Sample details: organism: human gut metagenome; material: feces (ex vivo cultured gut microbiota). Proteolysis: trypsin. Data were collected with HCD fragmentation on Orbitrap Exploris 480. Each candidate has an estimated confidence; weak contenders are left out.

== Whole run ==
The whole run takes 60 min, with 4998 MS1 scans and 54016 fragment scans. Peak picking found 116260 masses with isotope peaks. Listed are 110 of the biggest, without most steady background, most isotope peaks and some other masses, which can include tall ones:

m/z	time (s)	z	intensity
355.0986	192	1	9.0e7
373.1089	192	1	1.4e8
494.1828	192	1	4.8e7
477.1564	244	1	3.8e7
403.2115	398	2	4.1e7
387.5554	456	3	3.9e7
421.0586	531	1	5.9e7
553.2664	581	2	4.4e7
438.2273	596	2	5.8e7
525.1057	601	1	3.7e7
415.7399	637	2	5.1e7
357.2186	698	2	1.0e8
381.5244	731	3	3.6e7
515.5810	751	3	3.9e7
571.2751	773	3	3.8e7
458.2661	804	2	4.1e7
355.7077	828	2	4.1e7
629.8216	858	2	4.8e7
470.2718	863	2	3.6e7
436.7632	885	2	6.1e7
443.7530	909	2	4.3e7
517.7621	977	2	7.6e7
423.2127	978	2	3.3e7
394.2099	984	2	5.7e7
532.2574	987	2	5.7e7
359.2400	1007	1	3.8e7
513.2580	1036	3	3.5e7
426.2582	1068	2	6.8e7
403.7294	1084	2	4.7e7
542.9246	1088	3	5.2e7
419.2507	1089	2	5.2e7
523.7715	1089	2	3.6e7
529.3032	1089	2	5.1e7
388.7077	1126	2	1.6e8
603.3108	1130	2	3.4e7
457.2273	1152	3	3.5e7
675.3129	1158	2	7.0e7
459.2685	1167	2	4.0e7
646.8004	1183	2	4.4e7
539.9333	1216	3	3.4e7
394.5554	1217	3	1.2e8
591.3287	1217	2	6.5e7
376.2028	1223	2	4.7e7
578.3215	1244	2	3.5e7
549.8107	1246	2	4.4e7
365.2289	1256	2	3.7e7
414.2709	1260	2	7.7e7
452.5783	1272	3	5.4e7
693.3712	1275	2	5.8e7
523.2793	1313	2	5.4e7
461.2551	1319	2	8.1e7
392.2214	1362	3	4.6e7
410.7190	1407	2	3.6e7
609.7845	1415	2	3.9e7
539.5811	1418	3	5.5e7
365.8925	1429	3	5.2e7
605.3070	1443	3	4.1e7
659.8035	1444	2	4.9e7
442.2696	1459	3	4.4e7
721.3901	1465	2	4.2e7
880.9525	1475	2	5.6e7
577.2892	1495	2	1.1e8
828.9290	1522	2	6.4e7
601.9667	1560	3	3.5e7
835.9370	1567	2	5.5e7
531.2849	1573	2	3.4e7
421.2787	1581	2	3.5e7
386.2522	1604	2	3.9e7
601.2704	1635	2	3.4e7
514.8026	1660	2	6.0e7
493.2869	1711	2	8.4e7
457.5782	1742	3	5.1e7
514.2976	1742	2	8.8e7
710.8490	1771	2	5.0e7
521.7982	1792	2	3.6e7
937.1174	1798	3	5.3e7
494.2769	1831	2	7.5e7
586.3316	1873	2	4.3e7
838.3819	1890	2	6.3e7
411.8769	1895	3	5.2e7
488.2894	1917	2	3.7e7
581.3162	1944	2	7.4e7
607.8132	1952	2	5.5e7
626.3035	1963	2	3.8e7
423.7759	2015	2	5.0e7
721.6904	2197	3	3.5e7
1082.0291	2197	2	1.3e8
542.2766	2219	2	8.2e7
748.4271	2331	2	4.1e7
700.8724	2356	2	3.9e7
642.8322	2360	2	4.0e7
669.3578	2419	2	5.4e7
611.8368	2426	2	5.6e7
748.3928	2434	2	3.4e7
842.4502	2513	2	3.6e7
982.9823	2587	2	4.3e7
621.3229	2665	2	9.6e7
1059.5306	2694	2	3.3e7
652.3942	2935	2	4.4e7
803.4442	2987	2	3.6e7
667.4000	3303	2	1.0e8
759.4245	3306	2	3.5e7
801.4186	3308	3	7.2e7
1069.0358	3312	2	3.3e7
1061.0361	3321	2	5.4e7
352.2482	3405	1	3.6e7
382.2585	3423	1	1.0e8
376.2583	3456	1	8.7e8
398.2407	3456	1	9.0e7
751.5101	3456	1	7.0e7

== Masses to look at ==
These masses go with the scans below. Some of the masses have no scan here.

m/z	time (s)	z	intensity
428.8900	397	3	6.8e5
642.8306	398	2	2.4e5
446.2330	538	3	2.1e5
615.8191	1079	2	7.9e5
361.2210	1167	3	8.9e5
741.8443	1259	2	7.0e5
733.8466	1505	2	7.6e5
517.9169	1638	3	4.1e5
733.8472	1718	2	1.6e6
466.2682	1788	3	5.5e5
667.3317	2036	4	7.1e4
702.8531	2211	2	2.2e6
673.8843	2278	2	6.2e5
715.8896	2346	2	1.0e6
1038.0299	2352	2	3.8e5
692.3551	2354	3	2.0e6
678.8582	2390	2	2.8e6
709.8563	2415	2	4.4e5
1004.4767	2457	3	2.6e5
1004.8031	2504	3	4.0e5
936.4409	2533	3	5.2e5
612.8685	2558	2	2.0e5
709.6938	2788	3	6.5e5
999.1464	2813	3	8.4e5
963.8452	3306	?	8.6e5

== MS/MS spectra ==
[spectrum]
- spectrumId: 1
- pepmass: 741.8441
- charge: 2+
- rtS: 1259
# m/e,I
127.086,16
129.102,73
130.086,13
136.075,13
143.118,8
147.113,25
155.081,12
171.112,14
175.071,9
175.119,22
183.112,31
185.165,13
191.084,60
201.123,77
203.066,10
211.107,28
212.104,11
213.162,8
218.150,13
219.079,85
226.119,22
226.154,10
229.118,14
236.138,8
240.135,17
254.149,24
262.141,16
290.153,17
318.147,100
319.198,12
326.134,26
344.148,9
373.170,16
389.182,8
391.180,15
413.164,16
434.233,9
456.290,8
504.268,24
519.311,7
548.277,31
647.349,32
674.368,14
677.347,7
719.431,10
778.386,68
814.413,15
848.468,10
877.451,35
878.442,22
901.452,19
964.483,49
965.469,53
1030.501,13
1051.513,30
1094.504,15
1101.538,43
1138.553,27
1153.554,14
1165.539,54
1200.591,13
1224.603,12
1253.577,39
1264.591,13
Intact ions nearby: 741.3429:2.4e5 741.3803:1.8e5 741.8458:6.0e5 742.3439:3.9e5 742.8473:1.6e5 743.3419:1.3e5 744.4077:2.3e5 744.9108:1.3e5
Rank 1: M(ox)AVAESGM(ox)GIIEDK (near certain)
Fragment ions: 129.102 is y1-18; 130.086 is y1-17; 147.113 is y1; 155.081 is b2-64; 191.084 is a2; 219.079 is b2; 254.149 is b3-64; 262.141 is y2; 290.153 is a3; 318.147 is b3; 373.170 is y3-18; 389.182 is b4; 391.180 is y3; 504.268 is y4; 674.368 is y6; 878.442 is y8; 965.469 is y9; 1030.501 is y10-64; 1094.504 is y10; 1101.538 is y11-64; 1165.539 is y11; 1264.591 is y12

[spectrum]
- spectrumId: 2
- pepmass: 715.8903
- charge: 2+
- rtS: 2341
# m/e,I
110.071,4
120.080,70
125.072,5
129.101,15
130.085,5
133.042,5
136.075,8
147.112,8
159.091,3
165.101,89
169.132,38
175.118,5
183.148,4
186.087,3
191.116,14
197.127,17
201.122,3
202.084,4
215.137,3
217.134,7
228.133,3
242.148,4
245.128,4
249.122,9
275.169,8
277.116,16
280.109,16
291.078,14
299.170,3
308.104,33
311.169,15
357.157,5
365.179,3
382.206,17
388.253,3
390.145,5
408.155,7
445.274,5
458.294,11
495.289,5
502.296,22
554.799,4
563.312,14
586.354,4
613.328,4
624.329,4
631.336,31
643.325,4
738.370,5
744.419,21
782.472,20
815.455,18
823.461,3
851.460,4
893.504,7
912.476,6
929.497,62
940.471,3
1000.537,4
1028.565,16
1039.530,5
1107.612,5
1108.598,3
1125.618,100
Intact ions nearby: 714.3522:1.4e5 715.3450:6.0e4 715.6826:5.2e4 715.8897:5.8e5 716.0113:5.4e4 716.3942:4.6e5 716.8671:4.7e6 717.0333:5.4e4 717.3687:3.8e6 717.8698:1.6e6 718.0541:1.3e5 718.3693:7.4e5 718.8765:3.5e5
Rank 1: EFMIQPVGAPTLK (likely)
Fragment ions: 120.080 is immonium F; 129.101 is y1-18; 130.085 is y1-17; 147.112 is y1; 249.122 is a2; 277.116 is b2; 390.145 is b3-18; 408.155 is b3; 458.294 is y4; 586.354 is y6; 782.472 is y8; 893.504 is y9-17

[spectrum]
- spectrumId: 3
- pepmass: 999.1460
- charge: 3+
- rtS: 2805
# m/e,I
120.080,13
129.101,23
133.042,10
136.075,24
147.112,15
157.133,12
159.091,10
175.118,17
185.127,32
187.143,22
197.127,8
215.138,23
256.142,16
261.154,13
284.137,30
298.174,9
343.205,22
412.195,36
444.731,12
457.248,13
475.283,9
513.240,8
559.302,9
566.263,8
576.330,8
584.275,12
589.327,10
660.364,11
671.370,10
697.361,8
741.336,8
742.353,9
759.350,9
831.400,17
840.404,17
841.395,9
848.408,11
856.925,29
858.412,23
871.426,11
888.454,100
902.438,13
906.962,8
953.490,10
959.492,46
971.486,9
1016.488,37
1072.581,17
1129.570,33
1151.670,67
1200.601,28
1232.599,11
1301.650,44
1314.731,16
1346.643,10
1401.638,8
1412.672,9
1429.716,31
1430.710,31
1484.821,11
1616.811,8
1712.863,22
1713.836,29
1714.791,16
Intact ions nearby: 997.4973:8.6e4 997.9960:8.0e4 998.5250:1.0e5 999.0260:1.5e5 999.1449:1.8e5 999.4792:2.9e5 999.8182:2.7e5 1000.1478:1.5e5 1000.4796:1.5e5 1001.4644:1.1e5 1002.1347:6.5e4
Rank 1: TLTAEDQVISAASC(cam)TTNC(cam)LAPMANTLNK (near certain)
Fragment ions: 129.101 is y1-18; 133.042 is immonium C(cam); 147.112 is y1; 157.133 is int. LA-28; 185.127 is int. LA; 187.143 is a2; 197.127 is b2-18; 215.138 is b2; 261.154 is y2; 298.174 is b3-18; 444.731 is y8^2; 475.283 is y4; 589.327 is y5; 660.364 is y6; 741.336 is b7-18; 759.350 is b7; 840.404 is b8-18; 841.395 is b8-17; 858.412 is b8; 871.426 is y8-17; 888.454 is y8; 953.490 is b9-18; 959.492 is y9; 971.486 is b9; 1072.581 is y10; 1129.570 is b11; 1200.601 is b12; 1232.599 is y11; 1346.643 is y12

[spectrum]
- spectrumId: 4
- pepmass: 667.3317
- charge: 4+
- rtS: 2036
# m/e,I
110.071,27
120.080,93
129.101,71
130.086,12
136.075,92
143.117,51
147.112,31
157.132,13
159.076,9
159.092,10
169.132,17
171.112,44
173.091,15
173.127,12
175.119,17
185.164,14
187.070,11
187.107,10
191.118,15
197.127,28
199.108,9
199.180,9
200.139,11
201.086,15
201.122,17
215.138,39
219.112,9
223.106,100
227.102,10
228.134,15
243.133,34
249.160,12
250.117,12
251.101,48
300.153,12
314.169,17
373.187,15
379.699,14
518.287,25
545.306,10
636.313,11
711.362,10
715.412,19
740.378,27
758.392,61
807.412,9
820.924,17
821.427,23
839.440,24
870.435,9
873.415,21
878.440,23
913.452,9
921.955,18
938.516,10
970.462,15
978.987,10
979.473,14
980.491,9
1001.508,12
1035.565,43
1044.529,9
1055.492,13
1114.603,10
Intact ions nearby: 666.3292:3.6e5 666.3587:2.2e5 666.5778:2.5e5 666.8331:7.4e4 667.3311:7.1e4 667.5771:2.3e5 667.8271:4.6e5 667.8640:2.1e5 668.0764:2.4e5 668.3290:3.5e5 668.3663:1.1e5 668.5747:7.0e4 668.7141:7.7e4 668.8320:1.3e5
Rank 1: SYLEAFNSNGNNLQLKDPTC(cam)RPK (very likely)
Fragment ions: 120.080 is immonium F; 129.101 is y1-18; 130.086 is y1-17; 136.075 is immonium Y; 147.112 is y1; 223.106 is a2; 251.101 is b2; 314.169 is int. LEA; 379.699 is y6^2; 740.378 is y6-18; 758.392 is y6; 820.924 is y14^2; 821.427 is y14^2 iso1; 873.415 is y7; 1001.508 is y8; 1114.603 is y9

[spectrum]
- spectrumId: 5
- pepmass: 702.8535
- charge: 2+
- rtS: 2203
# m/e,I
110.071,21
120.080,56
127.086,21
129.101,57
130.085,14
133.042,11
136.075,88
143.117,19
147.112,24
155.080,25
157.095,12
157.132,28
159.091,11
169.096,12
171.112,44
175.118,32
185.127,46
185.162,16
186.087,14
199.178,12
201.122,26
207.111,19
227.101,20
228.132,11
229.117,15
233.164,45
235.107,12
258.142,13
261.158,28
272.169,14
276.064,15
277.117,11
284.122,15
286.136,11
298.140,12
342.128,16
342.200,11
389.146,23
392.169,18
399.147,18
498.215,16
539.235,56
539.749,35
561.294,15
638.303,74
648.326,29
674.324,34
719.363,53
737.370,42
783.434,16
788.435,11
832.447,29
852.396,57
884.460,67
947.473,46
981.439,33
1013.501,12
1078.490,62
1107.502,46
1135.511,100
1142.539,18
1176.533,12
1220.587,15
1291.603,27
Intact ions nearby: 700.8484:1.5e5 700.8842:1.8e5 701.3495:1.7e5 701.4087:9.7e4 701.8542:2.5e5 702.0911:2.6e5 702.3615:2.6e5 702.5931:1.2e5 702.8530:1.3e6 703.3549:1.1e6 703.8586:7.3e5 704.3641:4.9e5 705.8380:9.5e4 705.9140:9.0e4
Rank 1: IGVGPEDVVFC(cam)GR (near certain)
Fragment ions: 120.080 is immonium F; 133.042 is immonium C(cam); 143.117 is a2; 171.112 is b2; 175.118 is y1; 284.122 is int. GPE; 342.128 is int. PED; 392.169 is y3; 399.147 is int. GPED; 539.235 is y4; 539.749 is y9^2; 638.303 is y5; 737.370 is y6; 852.396 is y7; 981.439 is y8; 1078.490 is y9; 1135.511 is y10; 1291.603 is y12

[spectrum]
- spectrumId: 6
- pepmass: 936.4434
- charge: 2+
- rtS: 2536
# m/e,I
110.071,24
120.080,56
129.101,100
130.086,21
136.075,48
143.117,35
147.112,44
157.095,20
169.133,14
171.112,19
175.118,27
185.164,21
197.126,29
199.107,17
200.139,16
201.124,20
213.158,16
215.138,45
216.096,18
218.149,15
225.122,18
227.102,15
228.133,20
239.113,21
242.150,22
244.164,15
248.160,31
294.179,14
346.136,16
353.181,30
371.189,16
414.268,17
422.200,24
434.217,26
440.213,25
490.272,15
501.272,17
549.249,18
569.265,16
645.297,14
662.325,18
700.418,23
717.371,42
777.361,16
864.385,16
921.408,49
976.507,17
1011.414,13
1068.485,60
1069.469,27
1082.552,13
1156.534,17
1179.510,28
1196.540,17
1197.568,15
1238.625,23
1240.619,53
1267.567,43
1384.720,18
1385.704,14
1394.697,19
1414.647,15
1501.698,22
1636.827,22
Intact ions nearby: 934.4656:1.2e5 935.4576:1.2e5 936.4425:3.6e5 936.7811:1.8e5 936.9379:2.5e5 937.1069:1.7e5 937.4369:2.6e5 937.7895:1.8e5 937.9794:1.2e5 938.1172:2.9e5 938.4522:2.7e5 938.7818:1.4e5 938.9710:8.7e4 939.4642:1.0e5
Rank 1: ELQSFAQFGSDLDADTK (very likely)
Fragment ions: 120.080 is immonium F; 129.101 is y1-18; 130.086 is y1-17; 147.112 is y1; 215.138 is a2; 225.122 is b2-18; 248.160 is y2; 353.181 is b3-18; 371.189 is b3; 434.217 is y4; 440.213 is b4-18; 549.249 is y5; 645.297 is y6-17; 662.325 is y6; 777.361 is y7; 864.385 is y8; 921.408 is y9; 1068.485 is y10; 1179.510 is y11-17; 1196.540 is y11; 1267.567 is y12; 1414.647 is y13; 1501.698 is y14

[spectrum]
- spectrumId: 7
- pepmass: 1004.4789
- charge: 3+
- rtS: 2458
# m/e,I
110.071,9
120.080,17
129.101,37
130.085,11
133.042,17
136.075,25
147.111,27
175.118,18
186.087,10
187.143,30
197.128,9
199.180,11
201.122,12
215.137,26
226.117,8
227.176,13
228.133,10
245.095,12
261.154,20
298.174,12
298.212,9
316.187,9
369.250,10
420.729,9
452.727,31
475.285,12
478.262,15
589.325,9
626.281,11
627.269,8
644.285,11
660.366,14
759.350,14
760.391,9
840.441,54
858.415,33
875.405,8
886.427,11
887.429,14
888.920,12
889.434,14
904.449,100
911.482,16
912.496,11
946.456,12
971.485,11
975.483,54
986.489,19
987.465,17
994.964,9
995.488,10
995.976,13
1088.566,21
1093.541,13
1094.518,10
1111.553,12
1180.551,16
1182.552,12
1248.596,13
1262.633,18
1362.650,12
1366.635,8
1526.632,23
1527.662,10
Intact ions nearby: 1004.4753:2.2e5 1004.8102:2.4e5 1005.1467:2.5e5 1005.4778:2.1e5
Against scan 3, the neutral mass is about 16.00 Da heavier. The peaks in common include scan 3's b7, b8, b9, y1, y2, y4, y5 and y6. Moved by the same mass, divided by the ion's charge: scan 3's y8 to 904.449, y8^2 to 452.727, y9 to 975.483, y10 to 1088.566, y11 to 1248.596.
Rank 1: TLTAEDQVISAASC(cam)TTNC(cam)LAPM(ox)ANTLNK (near certain)
Fragment ions: 129.101 is y1-18; 130.085 is y1-17; 133.042 is immonium C(cam); 147.111 is y1; 186.087 is int. AN; 187.143 is a2; 197.128 is b2-18; 201.122 is int. IS; 215.137 is b2; 228.133 is int. QV; 245.095 is int. PM(ox); 261.154 is y2; 298.174 is b3-18; 316.187 is b3; 420.729 is y8-64^2; 452.727 is y8^2; 475.285 is y4; 589.325 is y5; 660.366 is y6; 759.350 is b7; 858.415 is b8; 886.427 is y8-18; 887.429 is y8-17; 904.449 is y8; 911.482 is y9-64; 971.485 is b9; 975.483 is y9; 1088.566 is y10; 1111.553 is b11-18; 1182.552 is y22-17^2; 1248.596 is y11; 1362.650 is y12

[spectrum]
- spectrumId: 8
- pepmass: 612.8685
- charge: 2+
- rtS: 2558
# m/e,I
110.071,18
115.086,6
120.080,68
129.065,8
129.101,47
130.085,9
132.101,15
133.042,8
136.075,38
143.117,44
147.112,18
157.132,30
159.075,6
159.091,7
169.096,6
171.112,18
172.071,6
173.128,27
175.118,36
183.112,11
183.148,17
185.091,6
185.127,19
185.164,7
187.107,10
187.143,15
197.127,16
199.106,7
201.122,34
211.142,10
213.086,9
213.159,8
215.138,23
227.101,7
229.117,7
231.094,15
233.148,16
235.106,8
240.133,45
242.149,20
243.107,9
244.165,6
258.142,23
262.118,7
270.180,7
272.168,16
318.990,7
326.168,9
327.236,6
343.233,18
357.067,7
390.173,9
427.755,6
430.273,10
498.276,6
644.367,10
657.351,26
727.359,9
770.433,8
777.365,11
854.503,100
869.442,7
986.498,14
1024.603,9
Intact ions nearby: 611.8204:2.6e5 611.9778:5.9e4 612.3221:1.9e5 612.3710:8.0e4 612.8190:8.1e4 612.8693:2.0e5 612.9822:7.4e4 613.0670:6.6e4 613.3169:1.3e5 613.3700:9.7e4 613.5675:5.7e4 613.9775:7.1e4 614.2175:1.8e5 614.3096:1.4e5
Rank 1: VTGIPIVDLAAR (near certain)
Fragment ions: 173.128 is a2; 175.118 is y1; 183.112 is b2-18; 201.122 is b2; 240.133 is b3-18; 258.142 is b3; 427.755 is y8^2; 430.273 is y4; 644.367 is y6; 854.503 is y8; 1024.603 is y10

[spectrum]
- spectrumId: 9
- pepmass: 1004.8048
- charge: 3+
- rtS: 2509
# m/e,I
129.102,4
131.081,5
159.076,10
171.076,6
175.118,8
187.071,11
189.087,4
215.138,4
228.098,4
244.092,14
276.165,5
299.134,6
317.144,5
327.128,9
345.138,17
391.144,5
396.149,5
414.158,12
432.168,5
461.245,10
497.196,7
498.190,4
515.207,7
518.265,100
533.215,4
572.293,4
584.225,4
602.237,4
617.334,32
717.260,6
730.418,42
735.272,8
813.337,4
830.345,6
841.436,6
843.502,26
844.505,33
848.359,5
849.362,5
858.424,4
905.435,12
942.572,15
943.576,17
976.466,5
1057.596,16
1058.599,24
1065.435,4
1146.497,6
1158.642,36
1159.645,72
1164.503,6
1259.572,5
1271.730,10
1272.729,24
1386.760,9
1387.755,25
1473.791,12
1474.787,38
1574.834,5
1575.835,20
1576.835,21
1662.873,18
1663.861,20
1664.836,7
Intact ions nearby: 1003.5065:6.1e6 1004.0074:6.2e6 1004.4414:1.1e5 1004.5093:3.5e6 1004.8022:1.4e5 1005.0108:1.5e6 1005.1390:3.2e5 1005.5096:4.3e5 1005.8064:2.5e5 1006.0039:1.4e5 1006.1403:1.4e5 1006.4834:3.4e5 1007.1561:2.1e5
Rank 1: no confident match

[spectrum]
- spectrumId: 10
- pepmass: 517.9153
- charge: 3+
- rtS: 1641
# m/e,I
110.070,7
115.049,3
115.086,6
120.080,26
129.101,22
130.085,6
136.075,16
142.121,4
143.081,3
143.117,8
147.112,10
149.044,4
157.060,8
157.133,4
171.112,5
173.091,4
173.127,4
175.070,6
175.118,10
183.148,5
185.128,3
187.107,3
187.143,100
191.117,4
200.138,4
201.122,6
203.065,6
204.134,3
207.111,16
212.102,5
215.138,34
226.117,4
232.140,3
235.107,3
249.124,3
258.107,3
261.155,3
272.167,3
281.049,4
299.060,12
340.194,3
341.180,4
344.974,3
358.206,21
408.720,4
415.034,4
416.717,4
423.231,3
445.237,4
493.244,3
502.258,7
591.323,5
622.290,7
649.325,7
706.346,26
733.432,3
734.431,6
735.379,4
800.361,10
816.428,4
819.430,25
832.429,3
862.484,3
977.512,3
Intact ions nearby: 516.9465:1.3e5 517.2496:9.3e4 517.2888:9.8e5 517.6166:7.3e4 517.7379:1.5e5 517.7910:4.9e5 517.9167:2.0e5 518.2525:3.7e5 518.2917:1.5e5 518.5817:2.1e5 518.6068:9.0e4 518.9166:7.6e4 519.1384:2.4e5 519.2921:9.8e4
Rank 1: SDDGSLDQGGKLFGR (very likely)
Fragment ions: 120.080 is immonium F; 175.070 is a2; 175.118 is y1; 203.065 is b2; 232.140 is y2; 423.231 is y8-17^2; 734.431 is y7; 862.484 is y8; 977.512 is y9
Probable second peptide in the scan: TIIGFGSPNK (2+, m/z 517.29): 147.112 is y1; 215.138 is b2; 261.155 is y2; 358.206 is y3; 445.237 is y4; 502.258 is y5; 649.325 is y6; 706.346 is y7; 819.430 is y8

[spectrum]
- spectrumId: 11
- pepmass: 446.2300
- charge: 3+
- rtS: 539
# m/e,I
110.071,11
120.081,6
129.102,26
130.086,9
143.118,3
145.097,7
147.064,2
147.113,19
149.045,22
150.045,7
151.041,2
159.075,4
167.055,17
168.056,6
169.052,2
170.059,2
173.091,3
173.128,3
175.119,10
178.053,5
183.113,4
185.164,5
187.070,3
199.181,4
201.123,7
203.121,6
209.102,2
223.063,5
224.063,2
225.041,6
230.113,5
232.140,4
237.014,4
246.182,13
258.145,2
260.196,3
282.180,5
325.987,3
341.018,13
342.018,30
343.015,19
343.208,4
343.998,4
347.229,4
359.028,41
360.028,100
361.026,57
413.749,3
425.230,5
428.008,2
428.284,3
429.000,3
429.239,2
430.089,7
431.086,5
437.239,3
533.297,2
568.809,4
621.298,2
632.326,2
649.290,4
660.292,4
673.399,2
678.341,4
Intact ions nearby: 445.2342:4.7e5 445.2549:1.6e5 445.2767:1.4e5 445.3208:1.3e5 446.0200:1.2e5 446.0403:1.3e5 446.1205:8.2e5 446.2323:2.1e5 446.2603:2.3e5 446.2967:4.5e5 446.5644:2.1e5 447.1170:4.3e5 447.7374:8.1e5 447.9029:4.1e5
Rank 1: not identified

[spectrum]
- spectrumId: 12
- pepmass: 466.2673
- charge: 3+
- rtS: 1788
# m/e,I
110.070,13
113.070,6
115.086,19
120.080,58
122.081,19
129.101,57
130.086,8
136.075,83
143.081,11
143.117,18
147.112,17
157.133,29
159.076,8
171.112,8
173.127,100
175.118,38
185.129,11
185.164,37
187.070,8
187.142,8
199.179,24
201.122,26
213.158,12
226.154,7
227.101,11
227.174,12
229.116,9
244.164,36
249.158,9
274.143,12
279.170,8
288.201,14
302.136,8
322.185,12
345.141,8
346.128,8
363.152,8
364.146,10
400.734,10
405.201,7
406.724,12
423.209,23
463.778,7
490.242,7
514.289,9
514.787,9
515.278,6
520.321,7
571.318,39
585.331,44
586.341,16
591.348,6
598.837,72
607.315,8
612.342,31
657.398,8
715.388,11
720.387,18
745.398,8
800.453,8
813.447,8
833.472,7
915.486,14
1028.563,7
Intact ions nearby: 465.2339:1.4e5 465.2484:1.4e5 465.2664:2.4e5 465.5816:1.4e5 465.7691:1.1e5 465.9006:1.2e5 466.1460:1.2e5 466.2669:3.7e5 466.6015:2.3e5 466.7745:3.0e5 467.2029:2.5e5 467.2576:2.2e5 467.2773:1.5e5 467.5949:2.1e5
Rank 1: TVGIGRLDPEIAR (very likely)
Fragment ions: 173.127 is a2; 175.118 is y1; 201.122 is b2; 585.331 is y5; 598.837 is y11^2; 813.447 is y7
Probable second peptide in the scan: AAILLDTKGPEIR (3+, m/z 466.27): 143.081 is b2; 288.201 is y2; 571.318 is y5; 800.453 is y7; 915.486 is y8; 1028.563 is y9

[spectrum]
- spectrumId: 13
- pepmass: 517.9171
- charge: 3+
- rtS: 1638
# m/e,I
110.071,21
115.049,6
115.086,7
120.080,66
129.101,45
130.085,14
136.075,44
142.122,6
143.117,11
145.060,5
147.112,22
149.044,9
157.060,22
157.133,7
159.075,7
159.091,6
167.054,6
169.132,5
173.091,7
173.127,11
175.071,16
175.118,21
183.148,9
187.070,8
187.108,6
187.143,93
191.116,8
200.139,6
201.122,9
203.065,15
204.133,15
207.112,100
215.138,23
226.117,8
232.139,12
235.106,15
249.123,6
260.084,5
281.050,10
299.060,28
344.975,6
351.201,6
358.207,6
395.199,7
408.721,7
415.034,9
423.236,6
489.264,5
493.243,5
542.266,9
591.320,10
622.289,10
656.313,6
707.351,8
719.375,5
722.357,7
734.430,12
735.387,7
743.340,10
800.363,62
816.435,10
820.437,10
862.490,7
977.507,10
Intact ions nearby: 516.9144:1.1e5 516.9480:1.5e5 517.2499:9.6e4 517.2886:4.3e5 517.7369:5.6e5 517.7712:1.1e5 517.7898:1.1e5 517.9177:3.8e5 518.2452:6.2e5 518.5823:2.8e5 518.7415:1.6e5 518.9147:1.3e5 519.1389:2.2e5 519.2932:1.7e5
Same precursor as scan 10 and at about the same time. Shared peaks include scan 10's b2, y1, y2, y7, y8 and y9.
Rank 1: SDDGSLDQGGKLFGR (very likely)
Fragment ions: 120.080 is immonium F; 175.071 is a2; 175.118 is y1; 203.065 is b2; 232.139 is y2; 423.236 is y8-17^2; 489.264 is y9^2; 734.430 is y7; 862.490 is y8; 977.507 is y9

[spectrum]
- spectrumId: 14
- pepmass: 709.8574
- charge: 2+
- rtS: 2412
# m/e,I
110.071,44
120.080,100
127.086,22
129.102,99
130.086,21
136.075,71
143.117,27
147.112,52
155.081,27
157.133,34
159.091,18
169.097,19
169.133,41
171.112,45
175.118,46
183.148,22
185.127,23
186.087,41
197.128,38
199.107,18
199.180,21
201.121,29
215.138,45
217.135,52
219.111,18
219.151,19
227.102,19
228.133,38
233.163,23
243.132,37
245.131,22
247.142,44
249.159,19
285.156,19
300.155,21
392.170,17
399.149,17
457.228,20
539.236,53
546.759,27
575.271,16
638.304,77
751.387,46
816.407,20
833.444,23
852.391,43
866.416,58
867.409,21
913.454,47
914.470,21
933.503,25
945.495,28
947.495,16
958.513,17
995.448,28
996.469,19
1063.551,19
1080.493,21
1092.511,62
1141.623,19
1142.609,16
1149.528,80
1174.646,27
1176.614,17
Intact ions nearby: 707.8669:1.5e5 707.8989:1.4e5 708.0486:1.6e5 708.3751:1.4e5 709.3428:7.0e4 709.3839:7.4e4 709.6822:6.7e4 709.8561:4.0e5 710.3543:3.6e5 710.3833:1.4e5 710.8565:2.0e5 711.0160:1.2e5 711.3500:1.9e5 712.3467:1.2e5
Rank 1: unassigned

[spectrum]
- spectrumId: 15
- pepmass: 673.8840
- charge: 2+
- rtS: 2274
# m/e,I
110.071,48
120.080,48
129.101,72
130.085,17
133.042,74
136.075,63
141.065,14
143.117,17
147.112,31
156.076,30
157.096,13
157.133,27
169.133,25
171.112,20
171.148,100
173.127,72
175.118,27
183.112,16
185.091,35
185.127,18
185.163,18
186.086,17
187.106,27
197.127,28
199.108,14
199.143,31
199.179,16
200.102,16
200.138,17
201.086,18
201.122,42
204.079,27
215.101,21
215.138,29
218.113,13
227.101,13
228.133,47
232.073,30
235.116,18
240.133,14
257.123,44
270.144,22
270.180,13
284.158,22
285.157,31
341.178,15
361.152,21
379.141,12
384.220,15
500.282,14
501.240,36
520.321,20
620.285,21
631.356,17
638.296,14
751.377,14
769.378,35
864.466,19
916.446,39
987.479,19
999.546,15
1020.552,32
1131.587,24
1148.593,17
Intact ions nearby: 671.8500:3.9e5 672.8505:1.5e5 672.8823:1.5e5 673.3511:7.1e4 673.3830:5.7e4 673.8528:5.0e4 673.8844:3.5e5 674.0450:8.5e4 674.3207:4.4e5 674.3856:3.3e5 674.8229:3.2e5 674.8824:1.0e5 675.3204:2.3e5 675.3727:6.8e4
Rank 1: VVQGVIIHPWQA (near certain)
Fragment ions: 110.071 is immonium H; 171.148 is a2; 199.143 is b2; 200.102 is y2-18; 201.086 is y2-17; 218.113 is y2; 270.180 is int. GVI; 384.220 is b4; 501.240 is y4; 638.296 is y5; 751.377 is y6; 864.466 is y7; 1020.552 is y9; 1131.587 is y10-17; 1148.593 is y10

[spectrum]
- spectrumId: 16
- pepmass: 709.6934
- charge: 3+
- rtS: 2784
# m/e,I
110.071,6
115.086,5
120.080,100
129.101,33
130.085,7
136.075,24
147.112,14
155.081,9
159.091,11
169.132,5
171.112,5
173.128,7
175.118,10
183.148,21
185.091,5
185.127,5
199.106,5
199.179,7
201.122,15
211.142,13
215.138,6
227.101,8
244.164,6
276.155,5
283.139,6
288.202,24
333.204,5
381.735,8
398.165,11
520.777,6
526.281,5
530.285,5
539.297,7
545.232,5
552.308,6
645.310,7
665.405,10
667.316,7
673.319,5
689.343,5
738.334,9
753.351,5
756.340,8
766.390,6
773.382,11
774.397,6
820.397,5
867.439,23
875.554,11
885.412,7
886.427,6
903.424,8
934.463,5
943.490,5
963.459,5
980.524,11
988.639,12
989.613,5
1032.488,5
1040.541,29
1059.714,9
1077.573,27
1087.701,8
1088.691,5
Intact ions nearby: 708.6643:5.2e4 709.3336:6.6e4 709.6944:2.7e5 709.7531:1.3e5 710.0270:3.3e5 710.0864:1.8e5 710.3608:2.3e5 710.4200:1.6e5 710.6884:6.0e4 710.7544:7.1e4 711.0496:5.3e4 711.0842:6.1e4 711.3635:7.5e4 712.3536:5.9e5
Rank 1: ETKPGQDFFPLTVDYIEK (near certain)
Fragment ions: 120.080 is immonium F; 129.101 is y1-18; 130.085 is y1-17; 136.075 is immonium Y; 147.112 is y1; 276.155 is y2; 283.139 is int. PGQ; 398.165 is int. PGQD; 526.281 is int. PLTVD; 530.285 is y9-18^2; 539.297 is y9^2; 545.232 is int. PGQDF; 552.308 is y4; 667.316 is y5; 689.343 is int. PLTVDY; 738.334 is b7-18; 756.340 is b7; 766.390 is y6; 867.439 is y7; 885.412 is b8-18; 903.424 is b8; 980.524 is y8; 1032.488 is b9-18; 1077.573 is y9
Probable second peptide in the scan: RIAPNLPLLVPGIGAQGGDIR (3+, m/z 709.75): 175.118 is y1; 288.202 is y2; 665.405 is b6; 773.382 is y8; 943.490 is y10; 1040.541 is y11

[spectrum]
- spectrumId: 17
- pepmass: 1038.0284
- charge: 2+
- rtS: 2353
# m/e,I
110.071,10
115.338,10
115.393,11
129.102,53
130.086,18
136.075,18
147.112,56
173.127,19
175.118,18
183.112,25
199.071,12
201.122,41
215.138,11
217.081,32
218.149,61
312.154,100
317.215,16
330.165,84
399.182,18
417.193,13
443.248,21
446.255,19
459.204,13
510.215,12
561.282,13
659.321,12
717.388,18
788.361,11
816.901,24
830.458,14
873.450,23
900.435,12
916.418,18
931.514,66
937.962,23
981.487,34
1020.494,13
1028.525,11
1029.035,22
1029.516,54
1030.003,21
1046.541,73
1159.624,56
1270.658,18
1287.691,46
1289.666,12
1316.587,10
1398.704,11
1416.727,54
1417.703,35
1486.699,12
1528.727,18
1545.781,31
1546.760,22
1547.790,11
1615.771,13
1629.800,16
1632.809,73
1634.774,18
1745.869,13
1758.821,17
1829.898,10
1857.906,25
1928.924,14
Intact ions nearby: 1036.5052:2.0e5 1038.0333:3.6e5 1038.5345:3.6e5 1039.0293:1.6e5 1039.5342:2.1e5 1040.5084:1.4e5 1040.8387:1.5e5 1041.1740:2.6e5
Rank 1: ISELSEEQIDTLRDEVAK (near certain)
Fragment ions: 129.102 is y1-18; 130.086 is y1-17; 147.112 is y1; 173.127 is a2; 183.112 is b2-18; 199.071 is int. SE-18; 201.122 is b2; 215.138 is int. TL; 217.081 is int. SE; 218.149 is y2; 312.154 is b3-18; 317.215 is y3; 330.165 is b3; 417.193 is int. SELS; 443.248 is b4; 446.255 is y4; 459.204 is int. ELSE; 561.282 is y5; 659.321 is b6; 717.388 is y6; 788.361 is b7; 816.901 is y14^2; 830.458 is y7; 873.450 is y15^2; 916.418 is b8; 931.514 is y8; 937.962 is y16^2; 981.487 is y17^2; 1028.525 is y9-18; 1029.035 is parent-18^2; 1029.516 is b9; 1046.541 is y9; 1159.624 is y10; 1270.658 is y11-17; 1287.691 is y11; 1398.704 is y12-18; 1416.727 is y12; 1528.727 is y13-17; 1545.781 is y13; 1615.771 is y14-17; 1629.800 is b14; 1632.809 is y14; 1745.869 is y15; 1758.821 is b15; 1829.898 is a16; 1857.906 is b16; 1928.924 is b17

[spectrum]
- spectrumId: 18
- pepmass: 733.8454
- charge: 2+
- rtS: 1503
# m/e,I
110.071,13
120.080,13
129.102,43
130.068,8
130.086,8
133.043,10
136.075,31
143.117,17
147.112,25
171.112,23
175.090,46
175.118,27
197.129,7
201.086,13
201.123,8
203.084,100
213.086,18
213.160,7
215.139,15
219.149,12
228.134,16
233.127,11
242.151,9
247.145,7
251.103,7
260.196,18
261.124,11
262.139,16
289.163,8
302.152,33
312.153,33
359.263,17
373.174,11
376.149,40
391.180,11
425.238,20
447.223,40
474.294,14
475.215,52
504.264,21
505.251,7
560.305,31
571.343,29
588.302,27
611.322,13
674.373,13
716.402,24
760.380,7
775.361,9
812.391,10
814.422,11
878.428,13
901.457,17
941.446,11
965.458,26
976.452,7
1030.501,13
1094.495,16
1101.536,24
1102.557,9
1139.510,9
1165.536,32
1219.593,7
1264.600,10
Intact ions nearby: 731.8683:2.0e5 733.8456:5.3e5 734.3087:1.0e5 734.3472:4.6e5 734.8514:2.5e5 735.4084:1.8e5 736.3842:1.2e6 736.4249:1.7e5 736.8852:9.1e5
Against scan 1, this peptide measures about 16.00 Da lighter. Recurring here: scan 1's y3, y4, y6, y8, y9, y10, y11 and y12. Shifted by that mass: that scan's b2 to 203.084, b3 to 302.152.
Rank 1: MAVAESGM(ox)GIIEDK (near certain)
Fragment ions: 129.102 is y1-18; 130.086 is y1-17; 147.112 is y1; 175.090 is a2; 203.084 is b2; 242.151 is int. AVA; 262.139 is y2; 302.152 is b3; 373.174 is y3-18; 391.180 is y3; 504.264 is y4; 674.373 is y6; 814.422 is y8-64; 878.428 is y8; 901.457 is y9-64; 965.458 is y9; 1030.501 is y10-64; 1094.495 is y10; 1101.536 is y11-64; 1165.536 is y11; 1264.600 is y12

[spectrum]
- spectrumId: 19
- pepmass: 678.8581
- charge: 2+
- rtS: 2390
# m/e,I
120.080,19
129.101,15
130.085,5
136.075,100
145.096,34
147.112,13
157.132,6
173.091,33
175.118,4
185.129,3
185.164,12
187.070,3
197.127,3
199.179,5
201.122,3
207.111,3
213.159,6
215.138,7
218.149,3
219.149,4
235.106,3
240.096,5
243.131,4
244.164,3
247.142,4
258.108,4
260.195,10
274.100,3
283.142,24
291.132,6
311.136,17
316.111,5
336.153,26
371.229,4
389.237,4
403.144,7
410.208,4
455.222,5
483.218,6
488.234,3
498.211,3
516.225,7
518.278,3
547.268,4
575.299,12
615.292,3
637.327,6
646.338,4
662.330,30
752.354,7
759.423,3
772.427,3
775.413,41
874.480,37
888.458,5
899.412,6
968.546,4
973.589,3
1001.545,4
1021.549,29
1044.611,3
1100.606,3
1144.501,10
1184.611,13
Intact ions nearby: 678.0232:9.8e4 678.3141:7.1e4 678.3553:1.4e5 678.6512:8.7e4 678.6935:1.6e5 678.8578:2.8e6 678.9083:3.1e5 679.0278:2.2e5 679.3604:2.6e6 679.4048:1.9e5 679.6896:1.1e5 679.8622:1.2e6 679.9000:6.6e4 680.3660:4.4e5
Rank 1: TAYFVLSGEELK (near certain)
Fragment ions: 120.080 is immonium F; 129.101 is y1-18; 130.085 is y1-17; 136.075 is immonium Y; 145.096 is a2; 147.112 is y1; 173.091 is b2; 185.164 is int. VL-28; 187.070 is int. GE; 201.122 is int. LS; 207.111 is int. AY-28; 213.159 is int. VL; 215.138 is int. EL-28; 219.149 is int. FV-28; 235.106 is int. AY; 243.131 is int. EL; 247.142 is int. FV; 260.195 is y2; 274.100 is int. SGE; 283.142 is int. YF-28; 311.136 is int. YF; 316.111 is int. GEE; 336.153 is b3; 371.229 is y3-18; 389.237 is y3; 403.144 is int. SGEE; 455.222 is a4; 483.218 is b4; 518.278 is y4; 575.299 is y5; 662.330 is y6; 775.413 is y7; 874.480 is y8; 1021.549 is y9; 1184.611 is y10
Probable second peptide in the scan: EQVLEIVAEEAK (2+, m/z 679.37): 218.149 is y2; 258.108 is b2; 547.268 is y5; 646.338 is y6; 759.423 is y7; 888.458 is y8; 1001.545 is y9; 1100.606 is y10

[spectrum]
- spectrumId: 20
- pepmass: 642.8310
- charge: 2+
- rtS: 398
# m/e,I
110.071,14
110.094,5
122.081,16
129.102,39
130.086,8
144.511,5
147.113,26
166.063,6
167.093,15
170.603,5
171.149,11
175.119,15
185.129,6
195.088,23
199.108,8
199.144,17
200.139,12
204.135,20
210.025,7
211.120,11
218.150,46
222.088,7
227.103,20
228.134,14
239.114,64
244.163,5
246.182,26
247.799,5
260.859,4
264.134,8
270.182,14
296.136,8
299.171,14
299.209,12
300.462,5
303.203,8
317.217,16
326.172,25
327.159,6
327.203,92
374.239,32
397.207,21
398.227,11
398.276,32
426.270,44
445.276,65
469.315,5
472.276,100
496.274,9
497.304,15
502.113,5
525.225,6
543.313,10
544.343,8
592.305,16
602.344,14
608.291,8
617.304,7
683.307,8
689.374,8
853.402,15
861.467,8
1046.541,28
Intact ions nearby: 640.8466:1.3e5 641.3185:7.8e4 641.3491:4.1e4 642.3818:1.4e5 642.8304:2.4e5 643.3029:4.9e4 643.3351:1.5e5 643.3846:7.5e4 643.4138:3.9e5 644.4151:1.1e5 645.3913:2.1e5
Rank 1: THGQTASPTTVGK (near certain)
Fragment ions: 110.071 is immonium H; 129.102 is y1-18; 130.086 is y1-17; 147.113 is y1; 204.135 is y2; 211.120 is a2; 239.114 is b2; 296.136 is b3; 303.203 is y3; 592.305 is y12^2; 602.344 is y6; 683.307 is b7; 689.374 is y7; 861.467 is y9; 1046.541 is y11

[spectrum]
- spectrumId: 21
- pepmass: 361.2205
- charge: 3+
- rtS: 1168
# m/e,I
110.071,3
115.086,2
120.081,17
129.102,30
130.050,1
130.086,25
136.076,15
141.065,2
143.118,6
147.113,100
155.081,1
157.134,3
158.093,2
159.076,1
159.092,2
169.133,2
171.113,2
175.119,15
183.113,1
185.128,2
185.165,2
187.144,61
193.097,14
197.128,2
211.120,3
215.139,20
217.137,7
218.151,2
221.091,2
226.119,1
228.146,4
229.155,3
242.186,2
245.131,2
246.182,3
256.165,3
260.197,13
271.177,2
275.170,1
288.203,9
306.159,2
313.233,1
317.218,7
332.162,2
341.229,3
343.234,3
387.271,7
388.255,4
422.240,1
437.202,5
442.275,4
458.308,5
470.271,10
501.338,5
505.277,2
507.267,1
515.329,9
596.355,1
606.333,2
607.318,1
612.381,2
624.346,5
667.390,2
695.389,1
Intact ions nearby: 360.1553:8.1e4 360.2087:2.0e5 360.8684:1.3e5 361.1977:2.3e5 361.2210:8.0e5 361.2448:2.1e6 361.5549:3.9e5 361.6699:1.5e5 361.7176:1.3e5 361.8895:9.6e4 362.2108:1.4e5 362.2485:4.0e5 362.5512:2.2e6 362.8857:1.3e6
Rank 1: ARIEPGAVIR (near certain)
Fragment ions: 158.093 is y1-17; 175.119 is y1; 211.120 is b2-17; 228.146 is b2; 271.177 is y2-17; 288.203 is y2; 313.233 is a3; 341.229 is b3; 387.271 is y3; 442.275 is a4; 458.308 is y4; 470.271 is b4; 515.329 is y5; 596.355 is a6; 606.333 is b6-18; 607.318 is b6-17; 612.381 is y6; 624.346 is b6; 667.390 is a7; 695.389 is b7

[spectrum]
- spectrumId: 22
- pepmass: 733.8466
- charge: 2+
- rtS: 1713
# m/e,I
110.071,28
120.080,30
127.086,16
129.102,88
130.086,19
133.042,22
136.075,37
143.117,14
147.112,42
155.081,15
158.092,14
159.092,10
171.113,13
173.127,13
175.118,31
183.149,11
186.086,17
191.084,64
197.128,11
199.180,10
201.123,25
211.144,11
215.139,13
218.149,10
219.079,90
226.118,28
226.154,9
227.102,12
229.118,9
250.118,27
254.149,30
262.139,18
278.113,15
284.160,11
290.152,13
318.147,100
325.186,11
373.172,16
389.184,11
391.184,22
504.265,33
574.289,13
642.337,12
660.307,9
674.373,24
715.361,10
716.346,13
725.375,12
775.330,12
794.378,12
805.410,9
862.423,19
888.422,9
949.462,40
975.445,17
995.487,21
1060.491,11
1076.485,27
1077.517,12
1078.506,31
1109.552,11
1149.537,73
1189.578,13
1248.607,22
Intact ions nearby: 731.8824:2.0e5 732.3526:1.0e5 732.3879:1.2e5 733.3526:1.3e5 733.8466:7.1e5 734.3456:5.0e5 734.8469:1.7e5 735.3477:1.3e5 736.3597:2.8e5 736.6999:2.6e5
Same precursor as scan 18, but 3 min later. A modification may sit on another residue here, which would move the fragments between the two sites. The peaks in common include scan 18's y1, y2, y3, y4 and y6.
Rank 1: M(ox)AVAESGMGIIEDK (near certain)
Fragment ions: 129.102 is y1-18; 130.086 is y1-17; 143.117 is int. AV-28; 147.112 is y1; 155.081 is b2-64; 171.113 is int. AV; 191.084 is a2; 219.079 is b2; 254.149 is b3-64; 262.139 is y2; 290.152 is a3; 318.147 is b3; 325.186 is b4-64; 373.172 is y3-18; 389.184 is b4; 391.184 is y3; 504.265 is y4; 674.373 is y6; 805.410 is y7; 862.423 is y8; 949.462 is y9; 1060.491 is y10-18; 1078.506 is y10; 1149.537 is y11; 1248.607 is y12

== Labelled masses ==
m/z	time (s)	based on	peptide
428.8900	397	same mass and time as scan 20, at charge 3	THGQTASPTTVGK
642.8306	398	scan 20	THGQTASPTTVGK
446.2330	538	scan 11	unknown
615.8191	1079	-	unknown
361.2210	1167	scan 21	ARIEPGAVIR
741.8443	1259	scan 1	M(ox)AVAESGM(ox)GIIEDK
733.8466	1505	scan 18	MAVAESGM(ox)GIIEDK
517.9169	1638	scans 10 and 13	SDDGSLDQGGKLFGR
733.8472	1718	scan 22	M(ox)AVAESGMGIIEDK
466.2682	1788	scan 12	TVGIGRLDPEIAR
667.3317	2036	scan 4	SYLEAFNSNGNNLQLKDPTC(cam)RPK
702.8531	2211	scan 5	IGVGPEDVVFC(cam)GR
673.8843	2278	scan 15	VVQGVIIHPWQA
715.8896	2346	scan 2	EFMIQPVGAPTLK (uncertain)
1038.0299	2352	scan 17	ISELSEEQIDTLRDEVAK
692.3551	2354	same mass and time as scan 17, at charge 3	ISELSEEQIDTLRDEVAK
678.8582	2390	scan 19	TAYFVLSGEELK
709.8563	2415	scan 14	unknown
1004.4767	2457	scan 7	TLTAEDQVISAASC(cam)TTNC(cam)LAPM(ox)ANTLNK
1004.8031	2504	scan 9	unknown
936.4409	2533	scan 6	ELQSFAQFGSDLDADTK
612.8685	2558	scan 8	VTGIPIVDLAAR
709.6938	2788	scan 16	ETKPGQDFFPLTVDYIEK
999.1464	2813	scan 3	TLTAEDQVISAASC(cam)TTNC(cam)LAPMANTLNK
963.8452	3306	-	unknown